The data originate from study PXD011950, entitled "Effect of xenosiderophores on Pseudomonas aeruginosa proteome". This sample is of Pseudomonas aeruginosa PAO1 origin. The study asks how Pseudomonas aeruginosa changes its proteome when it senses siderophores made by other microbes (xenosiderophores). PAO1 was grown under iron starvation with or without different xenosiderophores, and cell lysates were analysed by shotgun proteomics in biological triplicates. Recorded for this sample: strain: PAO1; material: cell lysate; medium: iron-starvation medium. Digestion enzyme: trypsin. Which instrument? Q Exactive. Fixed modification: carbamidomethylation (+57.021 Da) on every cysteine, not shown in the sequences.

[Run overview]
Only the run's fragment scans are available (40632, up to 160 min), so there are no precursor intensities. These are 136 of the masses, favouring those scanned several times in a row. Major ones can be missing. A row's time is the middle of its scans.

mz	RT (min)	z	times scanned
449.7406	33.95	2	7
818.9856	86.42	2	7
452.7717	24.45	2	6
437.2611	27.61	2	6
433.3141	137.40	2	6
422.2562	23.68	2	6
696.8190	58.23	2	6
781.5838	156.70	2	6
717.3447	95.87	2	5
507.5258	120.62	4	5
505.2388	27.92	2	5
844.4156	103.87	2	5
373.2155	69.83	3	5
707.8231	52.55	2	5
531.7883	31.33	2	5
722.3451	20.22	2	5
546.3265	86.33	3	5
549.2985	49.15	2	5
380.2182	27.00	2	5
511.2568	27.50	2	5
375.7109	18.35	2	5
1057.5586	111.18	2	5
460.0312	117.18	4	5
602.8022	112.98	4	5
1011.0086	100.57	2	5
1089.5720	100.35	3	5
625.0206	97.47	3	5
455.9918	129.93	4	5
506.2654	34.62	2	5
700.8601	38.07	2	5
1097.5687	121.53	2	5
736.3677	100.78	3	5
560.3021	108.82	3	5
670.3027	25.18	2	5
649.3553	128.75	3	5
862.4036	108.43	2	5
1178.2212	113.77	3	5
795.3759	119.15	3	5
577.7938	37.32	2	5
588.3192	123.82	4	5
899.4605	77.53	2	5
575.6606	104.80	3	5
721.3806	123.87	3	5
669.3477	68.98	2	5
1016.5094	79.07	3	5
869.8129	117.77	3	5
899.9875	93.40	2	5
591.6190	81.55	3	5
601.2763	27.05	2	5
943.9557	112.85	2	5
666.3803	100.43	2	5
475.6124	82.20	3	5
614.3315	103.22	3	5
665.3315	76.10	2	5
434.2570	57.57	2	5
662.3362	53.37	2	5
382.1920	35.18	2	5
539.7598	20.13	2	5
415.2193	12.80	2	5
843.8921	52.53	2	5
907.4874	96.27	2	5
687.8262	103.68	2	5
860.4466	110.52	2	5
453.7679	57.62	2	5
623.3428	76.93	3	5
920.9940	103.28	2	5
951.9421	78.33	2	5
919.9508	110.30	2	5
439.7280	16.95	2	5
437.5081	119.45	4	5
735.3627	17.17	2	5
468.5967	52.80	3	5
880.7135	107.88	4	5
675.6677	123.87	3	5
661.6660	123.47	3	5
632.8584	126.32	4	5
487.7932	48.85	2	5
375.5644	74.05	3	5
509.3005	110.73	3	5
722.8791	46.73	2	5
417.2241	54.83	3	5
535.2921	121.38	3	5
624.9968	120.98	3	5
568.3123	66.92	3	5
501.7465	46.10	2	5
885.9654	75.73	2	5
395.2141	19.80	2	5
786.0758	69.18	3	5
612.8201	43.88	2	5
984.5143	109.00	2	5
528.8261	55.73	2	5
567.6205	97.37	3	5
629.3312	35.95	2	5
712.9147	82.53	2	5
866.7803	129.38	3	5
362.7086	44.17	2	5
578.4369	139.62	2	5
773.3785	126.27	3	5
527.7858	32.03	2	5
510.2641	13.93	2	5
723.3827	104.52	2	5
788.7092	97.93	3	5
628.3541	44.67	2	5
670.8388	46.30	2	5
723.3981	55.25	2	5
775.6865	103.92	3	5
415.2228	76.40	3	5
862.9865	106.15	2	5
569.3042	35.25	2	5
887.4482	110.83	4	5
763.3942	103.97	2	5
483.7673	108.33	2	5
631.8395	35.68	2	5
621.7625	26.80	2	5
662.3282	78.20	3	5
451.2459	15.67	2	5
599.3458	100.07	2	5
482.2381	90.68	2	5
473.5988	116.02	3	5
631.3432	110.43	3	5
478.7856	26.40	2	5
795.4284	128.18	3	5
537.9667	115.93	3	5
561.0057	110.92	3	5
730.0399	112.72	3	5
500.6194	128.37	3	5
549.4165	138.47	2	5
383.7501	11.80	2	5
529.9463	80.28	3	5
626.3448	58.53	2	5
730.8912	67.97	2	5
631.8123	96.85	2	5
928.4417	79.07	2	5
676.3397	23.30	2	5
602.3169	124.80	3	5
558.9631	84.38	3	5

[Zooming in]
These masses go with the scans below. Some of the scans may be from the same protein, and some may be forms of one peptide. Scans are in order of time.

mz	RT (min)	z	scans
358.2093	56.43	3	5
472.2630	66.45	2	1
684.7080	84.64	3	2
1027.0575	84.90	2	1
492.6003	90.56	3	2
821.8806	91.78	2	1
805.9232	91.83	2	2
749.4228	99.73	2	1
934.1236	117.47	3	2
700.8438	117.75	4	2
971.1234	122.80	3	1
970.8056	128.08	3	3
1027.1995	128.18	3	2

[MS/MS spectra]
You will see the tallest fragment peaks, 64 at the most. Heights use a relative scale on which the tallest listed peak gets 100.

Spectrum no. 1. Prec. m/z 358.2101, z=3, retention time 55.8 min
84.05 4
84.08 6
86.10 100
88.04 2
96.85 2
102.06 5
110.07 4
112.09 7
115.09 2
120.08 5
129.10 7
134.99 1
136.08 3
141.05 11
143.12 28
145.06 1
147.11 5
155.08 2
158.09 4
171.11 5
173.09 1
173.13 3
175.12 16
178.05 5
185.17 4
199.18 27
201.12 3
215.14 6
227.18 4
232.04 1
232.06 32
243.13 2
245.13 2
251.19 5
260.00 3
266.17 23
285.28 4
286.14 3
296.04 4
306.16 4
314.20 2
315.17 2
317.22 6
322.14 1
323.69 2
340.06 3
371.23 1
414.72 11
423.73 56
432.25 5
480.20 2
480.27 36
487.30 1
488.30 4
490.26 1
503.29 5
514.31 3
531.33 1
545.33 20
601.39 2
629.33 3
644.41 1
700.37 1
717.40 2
Interpreted peaks: 175.12 = y1, 531.33 = y4, 266.17 = y4^2, 323.69 = y5^2, 717.40 = y6, 423.73 = y7^2, 480.27 = y8^2, 227.18 = b2, 158.09 = y1-17, 314.20 = y2-17, 514.31 = y4-17, 629.33 = y5-17, 315.17 = y5-17^2, 700.37 = y6-17, 414.72 = y7-18^2, 199.18 = a2, 173.13 = internal SI-28, 201.12 = internal SI, 215.14 = internal LE-28, 243.13 = internal LE, 84.05 = Imm-E-18, 86.10 = Imm-L/I, 88.04 = Imm-D, 102.06 = Imm-E, 112.09 = Imm-R-17
Potential peptides:
  LLEADSIRR [99%]
Source protein: Chain-length determining protein (PA0938, Q9I520)

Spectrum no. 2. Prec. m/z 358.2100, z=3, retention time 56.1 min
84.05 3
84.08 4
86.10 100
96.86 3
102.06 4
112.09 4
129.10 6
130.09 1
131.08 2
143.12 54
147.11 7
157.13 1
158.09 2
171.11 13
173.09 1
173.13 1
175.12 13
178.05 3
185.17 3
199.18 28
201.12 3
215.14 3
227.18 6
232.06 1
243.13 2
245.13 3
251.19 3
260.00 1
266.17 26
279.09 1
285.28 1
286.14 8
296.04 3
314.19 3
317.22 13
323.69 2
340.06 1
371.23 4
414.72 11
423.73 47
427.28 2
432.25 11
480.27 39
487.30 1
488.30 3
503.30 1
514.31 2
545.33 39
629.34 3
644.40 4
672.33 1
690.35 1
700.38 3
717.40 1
The same precursor as scan 1 and at about the same time. Recurring here: that scan's b2, y1, y4^2, y5^2, y6, y7^2 and y8^2.
Interpreted peaks: 175.12 = y1, 266.17 = y4^2, 323.69 = y5^2, 717.40 = y6, 423.73 = y7^2, 480.27 = y8^2, 227.18 = b2, 158.09 = y1-17, 314.19 = y2-17, 427.28 = y3-17, 514.31 = y4-17, 629.34 = y5-17, 700.38 = y6-17, 414.72 = y7-18^2, 199.18 = a2, 173.13 = internal SI-28, 201.12 = internal SI, 215.14 = internal LE-28, 243.13 = internal LE, 84.05 = Imm-E-18, 86.10 = Imm-L/I, 102.06 = Imm-E, 112.09 = Imm-R-17
Potential peptides:
  LLEADSIRR [99%]
Source protein: Chain-length determining protein (PA0938, Q9I520)

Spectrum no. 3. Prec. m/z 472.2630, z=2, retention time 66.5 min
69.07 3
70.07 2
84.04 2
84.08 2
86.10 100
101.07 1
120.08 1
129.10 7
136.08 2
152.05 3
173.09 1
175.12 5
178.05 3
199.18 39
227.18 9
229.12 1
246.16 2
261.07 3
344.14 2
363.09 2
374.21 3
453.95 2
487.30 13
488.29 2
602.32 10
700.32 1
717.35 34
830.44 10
Interpreted peaks: 175.12 = y1, 246.16 = y2, 374.21 = y3, 487.30 = y4, 602.32 = y5, 717.35 = y6, 830.44 = y7, 227.18 = b2, 700.32 = y6-17, 199.18 = a2, 229.12 = internal LD, 344.14 = internal LDD, 84.04 = Imm-Q-17, 86.10 = Imm-L/I, 101.07 = Imm-Q
Potential peptides:
  ILDDLQAR [99%]
Source protein: Chain-length determining protein (PA0938, Q9I520)

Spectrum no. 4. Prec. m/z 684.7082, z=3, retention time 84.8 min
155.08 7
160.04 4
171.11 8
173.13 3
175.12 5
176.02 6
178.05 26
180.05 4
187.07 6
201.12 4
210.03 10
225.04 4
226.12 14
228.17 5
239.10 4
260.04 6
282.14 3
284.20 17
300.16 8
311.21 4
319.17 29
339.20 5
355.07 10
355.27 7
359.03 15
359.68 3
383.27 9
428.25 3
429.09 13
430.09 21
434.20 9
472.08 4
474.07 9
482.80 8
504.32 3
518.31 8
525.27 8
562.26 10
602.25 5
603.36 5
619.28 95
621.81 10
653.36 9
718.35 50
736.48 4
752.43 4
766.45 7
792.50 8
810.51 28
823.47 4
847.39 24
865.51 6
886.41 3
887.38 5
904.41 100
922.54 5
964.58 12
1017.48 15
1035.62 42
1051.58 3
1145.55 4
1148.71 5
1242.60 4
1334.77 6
Interpreted peaks: 175.12 = y1, 319.17 = y3, 434.20 = y4, 562.26 = y5, 619.28 = y6, 718.35 = y7, 359.68 = y7^2, 847.39 = y8, 904.41 = y9, 1145.55 = y12, 1242.60 = y13, 621.81 = y13^2, 171.11 = b2, 284.20 = b3, 383.27 = b4, 810.51 = b8, 964.58 = b10, 482.80 = b10^2, 1035.62 = b11, 518.31 = b11^2, 1148.71 = b12, 603.36 = b13^2, 1334.77 = b14, 602.25 = y6-17, 886.41 = y9-18, 887.38 = y9-17, 792.50 = b8-18, 355.27 = a4, 155.08 = internal PG, 187.07 = internal GE, 226.12 = internal PGA, 228.17 = internal VK, 282.14 = internal PTT-18, 300.16 = internal PTT, 339.20 = internal PGAL, 428.25 = internal KPTT, 525.27 = internal PTTPGA
Potential peptides:
  LGIVKPTTPGALGEVGQDGSR [99%]
Source protein: Chain-length determining protein (PA0938, Q9I520)

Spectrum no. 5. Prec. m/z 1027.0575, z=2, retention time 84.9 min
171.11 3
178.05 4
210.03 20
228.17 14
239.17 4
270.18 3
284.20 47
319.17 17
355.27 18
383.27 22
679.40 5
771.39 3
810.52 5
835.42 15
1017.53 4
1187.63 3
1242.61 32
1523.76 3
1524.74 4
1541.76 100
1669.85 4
Interpreted peaks: 319.17 = y3, 1242.61 = y13, 1541.76 = y16, 771.39 = y16^2, 1669.85 = y17, 835.42 = y17^2, 171.11 = b2, 284.20 = b3, 383.27 = b4, 810.52 = b8, 355.27 = a4, 228.17 = internal VK, 270.18 = internal GIV
Potential peptides:
  LGIVKPTTPGALGEVGQDGSR isolated at M+1 [90%]
Source protein: Chain-length determining protein (PA0938, Q9I520)

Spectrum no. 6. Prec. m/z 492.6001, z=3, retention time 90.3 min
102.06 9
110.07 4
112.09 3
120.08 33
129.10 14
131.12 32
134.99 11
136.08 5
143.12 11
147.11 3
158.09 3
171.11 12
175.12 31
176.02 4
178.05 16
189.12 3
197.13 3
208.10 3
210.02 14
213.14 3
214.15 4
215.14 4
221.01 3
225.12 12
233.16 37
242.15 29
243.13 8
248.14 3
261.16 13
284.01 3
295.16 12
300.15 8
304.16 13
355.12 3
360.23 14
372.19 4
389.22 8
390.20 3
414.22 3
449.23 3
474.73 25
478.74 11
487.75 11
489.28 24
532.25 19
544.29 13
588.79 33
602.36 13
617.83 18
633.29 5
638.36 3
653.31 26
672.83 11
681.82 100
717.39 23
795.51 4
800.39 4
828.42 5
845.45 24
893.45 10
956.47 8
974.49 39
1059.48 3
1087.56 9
Interpreted peaks: 175.12 = y1, 360.23 = y3, 489.28 = y4, 602.36 = y5, 717.39 = y6, 845.45 = y7, 974.49 = y8, 487.75 = y8^2, 544.29 = y9^2, 617.83 = y10^2, 242.15 = b2, 389.22 = b3, 158.09 = y1-17, 828.42 = y7-17, 414.22 = y7-18^2, 956.47 = y8-18, 478.74 = y8-18^2, 225.12 = b2-17, 372.19 = b3-17, 300.15 = internal IEG, 390.20 = internal FLE, 102.06 = Imm-E, 112.09 = Imm-R-17, 120.08 = Imm-F
Potential peptides:
  LQFLEQDIEGKR [99%]
Source protein: Chain-length determining protein (PA0938, Q9I520)

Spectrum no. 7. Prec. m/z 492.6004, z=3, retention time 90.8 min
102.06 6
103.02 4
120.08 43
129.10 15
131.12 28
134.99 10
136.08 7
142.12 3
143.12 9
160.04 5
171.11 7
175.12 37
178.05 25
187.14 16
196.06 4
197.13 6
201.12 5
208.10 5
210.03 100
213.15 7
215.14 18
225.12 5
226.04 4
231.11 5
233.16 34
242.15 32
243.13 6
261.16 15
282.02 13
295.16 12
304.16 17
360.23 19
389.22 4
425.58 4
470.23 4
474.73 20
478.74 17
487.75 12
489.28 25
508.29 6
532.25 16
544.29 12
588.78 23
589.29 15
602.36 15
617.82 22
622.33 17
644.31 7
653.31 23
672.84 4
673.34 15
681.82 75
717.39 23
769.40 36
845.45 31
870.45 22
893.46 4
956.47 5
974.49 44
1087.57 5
The same precursor as scan 6 and at about the same time. Recurring here: scan 6's y4, y5, y6, y7, y8, y8^2, y9^2 and y10^2.
Interpreted peaks: 175.12 = y1, 360.23 = y3, 489.28 = y4, 602.36 = y5, 717.39 = y6, 845.45 = y7, 974.49 = y8, 487.75 = y8^2, 1087.57 = y9, 544.29 = y9^2, 617.82 = y10^2, 242.15 = b2, 389.22 = b3, 956.47 = y8-18, 478.74 = y8-18^2, 673.34 = y11-17^2, 225.12 = b2-17, 102.06 = Imm-E, 120.08 = Imm-F
Potential peptides:
  LQFLEQDIEGKR [99%]
Source protein: Chain-length determining protein (PA0938, Q9I520)
Probably co-isolated: ITFNYLGR (2+, m/z 492.27): 215.14 = b2, 508.29 = y4, 622.33 = y5, 769.40 = y6, 870.45 = y7

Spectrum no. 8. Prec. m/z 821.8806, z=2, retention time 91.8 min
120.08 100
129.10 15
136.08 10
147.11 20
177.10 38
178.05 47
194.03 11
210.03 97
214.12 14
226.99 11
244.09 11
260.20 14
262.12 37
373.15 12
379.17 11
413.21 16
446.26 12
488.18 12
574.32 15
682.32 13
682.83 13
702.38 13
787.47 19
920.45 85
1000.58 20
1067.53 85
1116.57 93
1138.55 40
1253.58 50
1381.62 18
Interpreted peaks: 147.11 = y1, 260.20 = y2, 446.26 = y4, 574.32 = y5, 702.38 = y6, 920.45 = y8, 1067.53 = y9, 1138.55 = y10, 1253.58 = y11, 1381.62 = y12, 262.12 = b2, 129.10 = y1-18, 682.32 = y12-18^2, 373.15 = b3-17, 488.18 = b4-17, 244.09 = internal QD, 120.08 = Imm-F
Potential peptides:
  FNQDAFSMQQADLK [99%]
Source protein: Chain-length determining protein (PA0938, Q9I520)

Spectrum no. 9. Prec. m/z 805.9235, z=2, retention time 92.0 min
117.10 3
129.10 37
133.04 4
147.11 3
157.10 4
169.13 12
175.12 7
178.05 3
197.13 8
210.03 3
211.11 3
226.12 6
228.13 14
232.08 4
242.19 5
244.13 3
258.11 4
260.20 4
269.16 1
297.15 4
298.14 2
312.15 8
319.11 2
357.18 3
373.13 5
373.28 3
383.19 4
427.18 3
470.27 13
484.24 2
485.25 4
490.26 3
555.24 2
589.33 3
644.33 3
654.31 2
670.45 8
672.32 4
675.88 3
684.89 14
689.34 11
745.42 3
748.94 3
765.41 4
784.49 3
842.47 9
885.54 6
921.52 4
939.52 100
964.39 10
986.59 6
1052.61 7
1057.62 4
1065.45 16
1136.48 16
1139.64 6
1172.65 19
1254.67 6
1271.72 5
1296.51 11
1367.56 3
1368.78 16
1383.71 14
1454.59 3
Interpreted peaks: 175.12 = y1, 490.26 = y4, 589.33 = y5, 745.42 = y7, 842.47 = y8, 939.52 = y9, 470.27 = y9^2, 1052.61 = y10, 1139.64 = y11, 1254.67 = y12, 1383.71 = y13, 228.13 = b2, 357.18 = b3, 672.32 = b6, 921.52 = y9-18, 211.11 = b2-17, 654.31 = b6-18, 373.13 = internal QED
Potential peptides:
  VQEDSLPPGVVSLDR [99%]
Source protein: Chain-length determining protein (PA0938, Q9I520)
Probably co-isolated: GVSACATCDGFFYR (2+, m/z 805.84): 157.10 = b2, 244.13 = b3, 485.25 = y3, 689.34 = y5, 964.39 = y7, 1065.45 = y8, 1136.48 = y9, 1296.51 = y10, 1454.59 = y12

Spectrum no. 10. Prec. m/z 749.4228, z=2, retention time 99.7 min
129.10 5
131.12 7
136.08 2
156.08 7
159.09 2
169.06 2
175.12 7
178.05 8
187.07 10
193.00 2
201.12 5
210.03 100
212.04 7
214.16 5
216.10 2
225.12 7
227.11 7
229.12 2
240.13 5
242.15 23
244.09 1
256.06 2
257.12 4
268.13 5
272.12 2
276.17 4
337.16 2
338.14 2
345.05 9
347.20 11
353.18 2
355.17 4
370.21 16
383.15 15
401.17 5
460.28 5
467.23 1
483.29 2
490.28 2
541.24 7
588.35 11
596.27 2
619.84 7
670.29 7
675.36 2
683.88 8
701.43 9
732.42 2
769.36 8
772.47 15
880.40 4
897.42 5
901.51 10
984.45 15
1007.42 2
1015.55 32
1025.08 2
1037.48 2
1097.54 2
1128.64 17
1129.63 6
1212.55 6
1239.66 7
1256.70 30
Interpreted peaks: 175.12 = y1, 276.17 = y2, 347.20 = y3, 460.28 = y4, 588.35 = y5, 701.43 = y6, 772.47 = y7, 901.51 = y8, 1015.55 = y9, 1128.64 = y10, 1256.70 = y11, 242.15 = b2, 370.21 = b3, 483.29 = b4, 1239.66 = y11-17, 619.84 = y11-18^2, 683.88 = y12-18^2, 225.12 = b2-17, 353.18 = b3-17, 214.16 = a2, 216.10 = internal NE-28, 244.09 = internal NE, 257.12 = internal QQ
Potential peptides:
  IQQLNEAIQIATR [99%]
Source protein: Chain-length determining protein (PA0938, Q9I520)
Probably co-isolated: EGVDLSQVEWQAH (2+, m/z 749.35): 156.08 = y1, 187.07 = b2, 227.11 = y2, 355.17 = y3, 401.17 = b4, 670.29 = y5, 769.36 = y6, 897.42 = y7, 984.45 = y8, 1097.54 = y9

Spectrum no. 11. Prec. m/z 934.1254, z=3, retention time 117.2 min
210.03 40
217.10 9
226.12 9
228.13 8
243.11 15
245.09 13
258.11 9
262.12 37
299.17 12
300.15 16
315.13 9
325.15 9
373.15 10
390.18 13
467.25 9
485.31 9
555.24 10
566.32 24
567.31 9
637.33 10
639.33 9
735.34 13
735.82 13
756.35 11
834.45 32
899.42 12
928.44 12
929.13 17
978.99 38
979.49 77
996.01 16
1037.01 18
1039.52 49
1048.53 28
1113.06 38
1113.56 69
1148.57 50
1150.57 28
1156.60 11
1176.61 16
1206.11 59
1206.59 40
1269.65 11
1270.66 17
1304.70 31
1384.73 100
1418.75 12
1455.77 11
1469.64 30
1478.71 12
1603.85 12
Compared with scan 8, this peptide measures about 1157.61 Da heavier. Recurring here: that scan's b2. Shifted by that mass: scan 8's y1 to 1304.70 (y11 here), y4 to 1603.85 (y14 here).
Interpreted peaks: 566.32 = y4, 637.33 = y5, 467.25 = y8^2, 1048.53 = y9, 1176.61 = y10, 1304.70 = y11, 1603.85 = y14, 996.01 = y17^2, 1039.52 = y18^2, 1113.06 = y19^2, 1148.57 = y20^2, 1206.11 = y21^2, 262.12 = b2, 390.18 = b3, 245.09 = b2-17, 373.15 = b3-17, 928.44 = precursor-17^3, 300.15 = internal ADL, 315.13 = internal QDA, 1113.56 = y19^2 isotope
Potential peptides:
  FNQDAFSMQQADLKKDPQAAPFFR [99%]
Source protein: Chain-length determining protein (PA0938, Q9I520)

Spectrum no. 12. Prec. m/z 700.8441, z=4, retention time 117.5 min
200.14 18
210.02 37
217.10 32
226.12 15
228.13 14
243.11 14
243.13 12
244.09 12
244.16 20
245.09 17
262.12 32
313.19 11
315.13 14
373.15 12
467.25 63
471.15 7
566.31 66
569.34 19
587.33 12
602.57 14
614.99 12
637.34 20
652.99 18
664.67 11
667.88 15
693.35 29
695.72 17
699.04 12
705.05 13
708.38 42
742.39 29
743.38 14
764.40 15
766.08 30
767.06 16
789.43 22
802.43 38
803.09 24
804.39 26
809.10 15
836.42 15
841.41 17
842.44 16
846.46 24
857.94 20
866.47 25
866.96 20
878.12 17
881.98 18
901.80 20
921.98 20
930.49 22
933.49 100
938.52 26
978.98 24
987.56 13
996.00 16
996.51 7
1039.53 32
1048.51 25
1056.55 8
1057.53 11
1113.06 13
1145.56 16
Same neutral mass as scan 11, in a different charge state and at about the same time. Shared peaks include that scan's b2, y4, y5, y8^2, y9, y17^2, y18^2 and y19^2.
Interpreted peaks: 566.31 = y4, 637.34 = y5, 708.38 = y6, 933.49 = y8, 467.25 = y8^2, 1048.51 = y9, 802.43 = y14^2, 866.47 = y15^2, 930.49 = y16^2, 996.00 = y17^2, 1039.53 = y18^2, 693.35 = y18^3, 1113.06 = y19^2, 742.39 = y19^3, 804.39 = y21^3, 262.12 = b2, 857.94 = y15-17^2, 921.98 = y16-17^2, 245.09 = b2-17, 373.15 = b3-17, 226.12 = internal PQ, 243.11 = internal NQ, 244.09 = internal QD, 315.13 = internal QDA
Potential peptides:
  FNQDAFSMQQADLKKDPQAAPFFR [99%]
Source protein: Chain-length determining protein (PA0938, Q9I520)

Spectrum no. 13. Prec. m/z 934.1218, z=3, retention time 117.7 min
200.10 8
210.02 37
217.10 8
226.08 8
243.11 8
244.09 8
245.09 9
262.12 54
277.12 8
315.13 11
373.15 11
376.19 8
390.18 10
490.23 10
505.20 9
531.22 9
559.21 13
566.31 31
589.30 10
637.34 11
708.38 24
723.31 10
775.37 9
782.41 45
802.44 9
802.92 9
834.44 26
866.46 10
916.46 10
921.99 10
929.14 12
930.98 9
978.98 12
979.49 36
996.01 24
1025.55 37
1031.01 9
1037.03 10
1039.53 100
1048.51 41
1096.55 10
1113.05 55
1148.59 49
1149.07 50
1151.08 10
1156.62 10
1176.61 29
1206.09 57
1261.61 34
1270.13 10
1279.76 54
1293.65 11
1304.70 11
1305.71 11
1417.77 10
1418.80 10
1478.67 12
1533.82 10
The same neutral mass as scan 12, at another charge and at about the same time. The peaks in common include that scan's y5, y6, y9, y14^2, y15^2, y17^2, y18^2 and y19^2.
Interpreted peaks: 566.31 = y4, 637.34 = y5, 708.38 = y6, 1048.51 = y9, 1176.61 = y10, 1304.70 = y11, 802.44 = y14^2, 866.46 = y15^2, 996.01 = y17^2, 1039.53 = y18^2, 1113.05 = y19^2, 1148.59 = y20^2, 1206.09 = y21^2, 1270.13 = y22^2, 262.12 = b2, 390.18 = b3, 505.20 = b4, 723.31 = b6, 916.46 = y8-17, 921.99 = y16-17^2, 1031.01 = y18-17^2, 1261.61 = y22-17^2, 245.09 = b2-17, 373.15 = b3-17, 559.21 = b5-17, 200.10 = internal QA, 243.11 = internal NQ, 244.09 = internal QD, 315.13 = internal QDA, 1305.71 = y11 isotope
Potential peptides:
  FNQDAFSMQQADLKKDPQAAPFFR [99%]
Source protein: Chain-length determining protein (PA0938, Q9I520)

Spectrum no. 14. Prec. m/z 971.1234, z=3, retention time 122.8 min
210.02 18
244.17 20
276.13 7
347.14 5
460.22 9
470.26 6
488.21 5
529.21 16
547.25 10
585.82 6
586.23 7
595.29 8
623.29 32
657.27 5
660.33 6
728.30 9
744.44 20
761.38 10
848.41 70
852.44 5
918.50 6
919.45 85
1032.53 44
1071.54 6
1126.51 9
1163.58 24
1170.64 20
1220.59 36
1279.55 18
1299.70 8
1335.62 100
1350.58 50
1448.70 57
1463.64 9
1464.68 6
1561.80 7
Interpreted peaks: 547.25 = y4, 660.33 = y5, 761.38 = y6, 919.45 = y8, 1032.53 = y9, 1163.58 = y10, 1220.59 = y11, 1335.62 = y12, 1448.70 = y13, 1561.80 = y14, 852.44 = y16^2, 460.22 = b4, 623.29 = b5, 848.41 = b7, 1279.55 = b12, 1350.58 = b13, 1463.64 = b14, 595.29 = a5, 347.14 = internal SMQ, 529.21 = internal PQGMD, 586.23 = internal PQGMDG
Potential peptides:
  LSMQYPQGMDGAAILN[Deamidated]GMLASTIENER [99%]
Source protein: Chain-length determining protein (PA0938, Q9I520)

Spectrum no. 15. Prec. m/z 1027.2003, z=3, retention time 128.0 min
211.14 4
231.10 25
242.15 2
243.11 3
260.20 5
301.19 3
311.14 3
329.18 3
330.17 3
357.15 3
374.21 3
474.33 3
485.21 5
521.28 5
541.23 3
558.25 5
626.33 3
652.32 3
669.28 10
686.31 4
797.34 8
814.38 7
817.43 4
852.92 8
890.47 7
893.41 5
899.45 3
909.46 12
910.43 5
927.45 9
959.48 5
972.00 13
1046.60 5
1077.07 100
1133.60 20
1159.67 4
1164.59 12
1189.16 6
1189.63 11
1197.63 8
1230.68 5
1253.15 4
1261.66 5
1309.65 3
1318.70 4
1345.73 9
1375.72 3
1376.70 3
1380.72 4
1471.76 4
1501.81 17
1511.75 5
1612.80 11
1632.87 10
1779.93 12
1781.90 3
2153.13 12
Interpreted peaks: 260.20 = y2, 474.33 = y4, 1046.60 = y9, 1159.67 = y10, 1230.68 = y11, 1345.73 = y12, 1501.81 = y14, 1632.87 = y15, 1779.93 = y16, 890.47 = y16^2, 972.00 = y17^2, 2153.13 = y19, 1077.07 = y19^2, 1133.60 = y20^2, 1197.63 = y21^2, 1261.66 = y22^2, 1318.70 = y23^2, 1375.72 = y24^2, 231.10 = b2, 330.17 = b3, 558.25 = b5, 686.31 = b6, 927.45 = b8, 1253.15 = y22-17^2, 541.23 = b5-17, 669.28 = b6-17, 797.34 = b7-17, 910.43 = b8-17, 211.14 = internal IP, 242.15 = internal QI, 243.11 = internal NQ, 311.14 = internal YF, 357.15 = internal NNQ, 374.21 = internal PLY, 485.21 = internal NNQQ, 521.28 = internal PLYF
Potential peptides:
  TEVNNQQIPLYFMGVDALTAERDTLLK [99%]
Source protein: Chain-length determining protein (PA0938, Q9I520)

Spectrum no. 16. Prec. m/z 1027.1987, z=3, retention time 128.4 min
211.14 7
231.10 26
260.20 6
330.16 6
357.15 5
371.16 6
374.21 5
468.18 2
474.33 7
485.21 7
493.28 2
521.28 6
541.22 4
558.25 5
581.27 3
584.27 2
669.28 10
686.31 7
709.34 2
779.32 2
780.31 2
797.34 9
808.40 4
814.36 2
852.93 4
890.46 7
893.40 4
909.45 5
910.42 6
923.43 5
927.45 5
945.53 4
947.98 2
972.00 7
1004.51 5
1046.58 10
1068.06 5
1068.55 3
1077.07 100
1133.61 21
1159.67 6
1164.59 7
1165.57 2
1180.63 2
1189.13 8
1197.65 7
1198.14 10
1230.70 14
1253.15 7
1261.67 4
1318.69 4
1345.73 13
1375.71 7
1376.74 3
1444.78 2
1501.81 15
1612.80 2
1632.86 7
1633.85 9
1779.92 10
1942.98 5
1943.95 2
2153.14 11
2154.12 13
The same precursor as scan 15 and at about the same time. Shared peaks include that scan's y17^2, y19, y19^2, y20^2, y21^2, y22^2, y23^2 and y24^2.
Interpreted peaks: 260.20 = y2, 474.33 = y4, 945.53 = y8, 1046.58 = y9, 1159.67 = y10, 1230.70 = y11, 1345.73 = y12, 1444.78 = y13, 1501.81 = y14, 1632.86 = y15, 1779.92 = y16, 890.46 = y16^2, 1942.98 = y17, 972.00 = y17^2, 2153.14 = y19, 1077.07 = y19^2, 1133.61 = y20^2, 1197.65 = y21^2, 1261.67 = y22^2, 1318.69 = y23^2, 1375.71 = y24^2, 231.10 = b2, 330.16 = b3, 558.25 = b5, 686.31 = b6, 814.36 = b7, 927.45 = b8, 1068.06 = y19-18^2, 1068.55 = y19-17^2, 1189.13 = y21-17^2, 1253.15 = y22-17^2, 541.22 = b5-17, 669.28 = b6-17, 797.34 = b7-17, 909.45 = b8-18, 910.42 = b8-17, 211.14 = internal IP, 357.15 = internal NNQ, 371.16 = internal NQQ, 374.21 = internal PLY, 485.21 = internal NNQQ, 521.28 = internal PLYF, 709.34 = internal PLYFMG, 1633.85 = y15 isotope
Potential peptides:
  TEVNNQQIPLYFMGVDALTAERDTLLK [99%]
Source protein: Chain-length determining protein (PA0938, Q9I520)

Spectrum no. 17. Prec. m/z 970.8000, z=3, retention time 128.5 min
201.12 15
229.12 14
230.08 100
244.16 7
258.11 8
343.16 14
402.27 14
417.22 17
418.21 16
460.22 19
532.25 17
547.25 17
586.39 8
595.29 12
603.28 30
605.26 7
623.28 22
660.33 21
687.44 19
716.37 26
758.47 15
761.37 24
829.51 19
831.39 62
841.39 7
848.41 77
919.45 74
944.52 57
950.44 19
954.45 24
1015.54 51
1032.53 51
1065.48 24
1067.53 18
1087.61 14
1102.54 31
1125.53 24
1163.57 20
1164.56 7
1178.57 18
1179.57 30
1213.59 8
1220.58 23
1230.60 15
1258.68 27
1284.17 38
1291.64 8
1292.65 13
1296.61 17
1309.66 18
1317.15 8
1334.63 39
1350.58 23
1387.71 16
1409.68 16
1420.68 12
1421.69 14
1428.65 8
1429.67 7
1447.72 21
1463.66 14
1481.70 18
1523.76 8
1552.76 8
Relative to scan 14, the neutral mass is about 0.97 Da lighter. Recurring here: scan 14's b14, y4, y5, y6, y8, y9, y10 and y11. Moved by the same mass: scan 14's y12 to 1334.63, y13 to 1447.72.
Interpreted peaks: 418.21 = y3, 547.25 = y4, 660.33 = y5, 761.37 = y6, 919.45 = y8, 1032.53 = y9, 1163.57 = y10, 1220.58 = y11, 1334.63 = y12, 1447.72 = y13, 201.12 = b2, 460.22 = b4, 623.28 = b5, 1350.58 = b13, 1463.66 = b14, 595.29 = a5
Potential peptides:
  LSMQYPQGMDGAAILNGMLASTIENER [99%]
Source protein: Chain-length determining protein (PA0938, Q9I520)
Probably co-isolated: LVETYGFDGLDIDLEQSAIDLADNQR (3+, m/z 970.81): 417.22 = y3, 532.25 = y4, 603.28 = y5, 831.39 = y7, 1102.54 = y10, 1230.60 = y11

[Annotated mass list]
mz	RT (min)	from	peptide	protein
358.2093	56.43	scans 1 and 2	LLEADSIRR	Chain-length determining protein (Q9I520)
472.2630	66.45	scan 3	ILDDLQAR	Chain-length determining protein (Q9I520)
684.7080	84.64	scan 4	LGIVKPTTPGALGEVGQDGSR	Chain-length determining protein (Q9I520)
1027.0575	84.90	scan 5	LGIVKPTTPGALGEVGQDGSR isolated at M+1	Chain-length determining protein (Q9I520)
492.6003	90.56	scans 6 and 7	LQFLEQDIEGKR	Chain-length determining protein (Q9I520)
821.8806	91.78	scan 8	FNQDAFSMQQADLK	Chain-length determining protein (Q9I520)
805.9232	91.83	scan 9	VQEDSLPPGVVSLDR	Chain-length determining protein (Q9I520)
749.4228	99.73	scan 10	IQQLNEAIQIATR	Chain-length determining protein (Q9I520)
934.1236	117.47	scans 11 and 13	FNQDAFSMQQADLKKDPQAAPFFR	Chain-length determining protein (Q9I520)
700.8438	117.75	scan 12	FNQDAFSMQQADLKKDPQAAPFFR	Chain-length determining protein (Q9I520)
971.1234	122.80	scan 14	LSMQYPQGMDGAAILN[Deamidated]GMLASTIENER	Chain-length determining protein (Q9I520)
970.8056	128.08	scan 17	LSMQYPQGMDGAAILNGMLASTIENER	Chain-length determining protein (Q9I520)
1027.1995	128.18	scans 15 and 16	TEVNNQQIPLYFMGVDALTAERDTLLK	Chain-length determining protein (Q9I520)

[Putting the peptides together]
- Scans 1, 2, 3, 4, 5, 6, 7, 8, 9, 10, 11, 12, 13, 14, 15, 16 and 17: 10 peptides of Chain-length determining protein (PA0938, Q9I520). These scans cover residues 124-174, 177-184, 189-200, 214-222, 244-277, 282-308 and 423-437 of its 442 residues.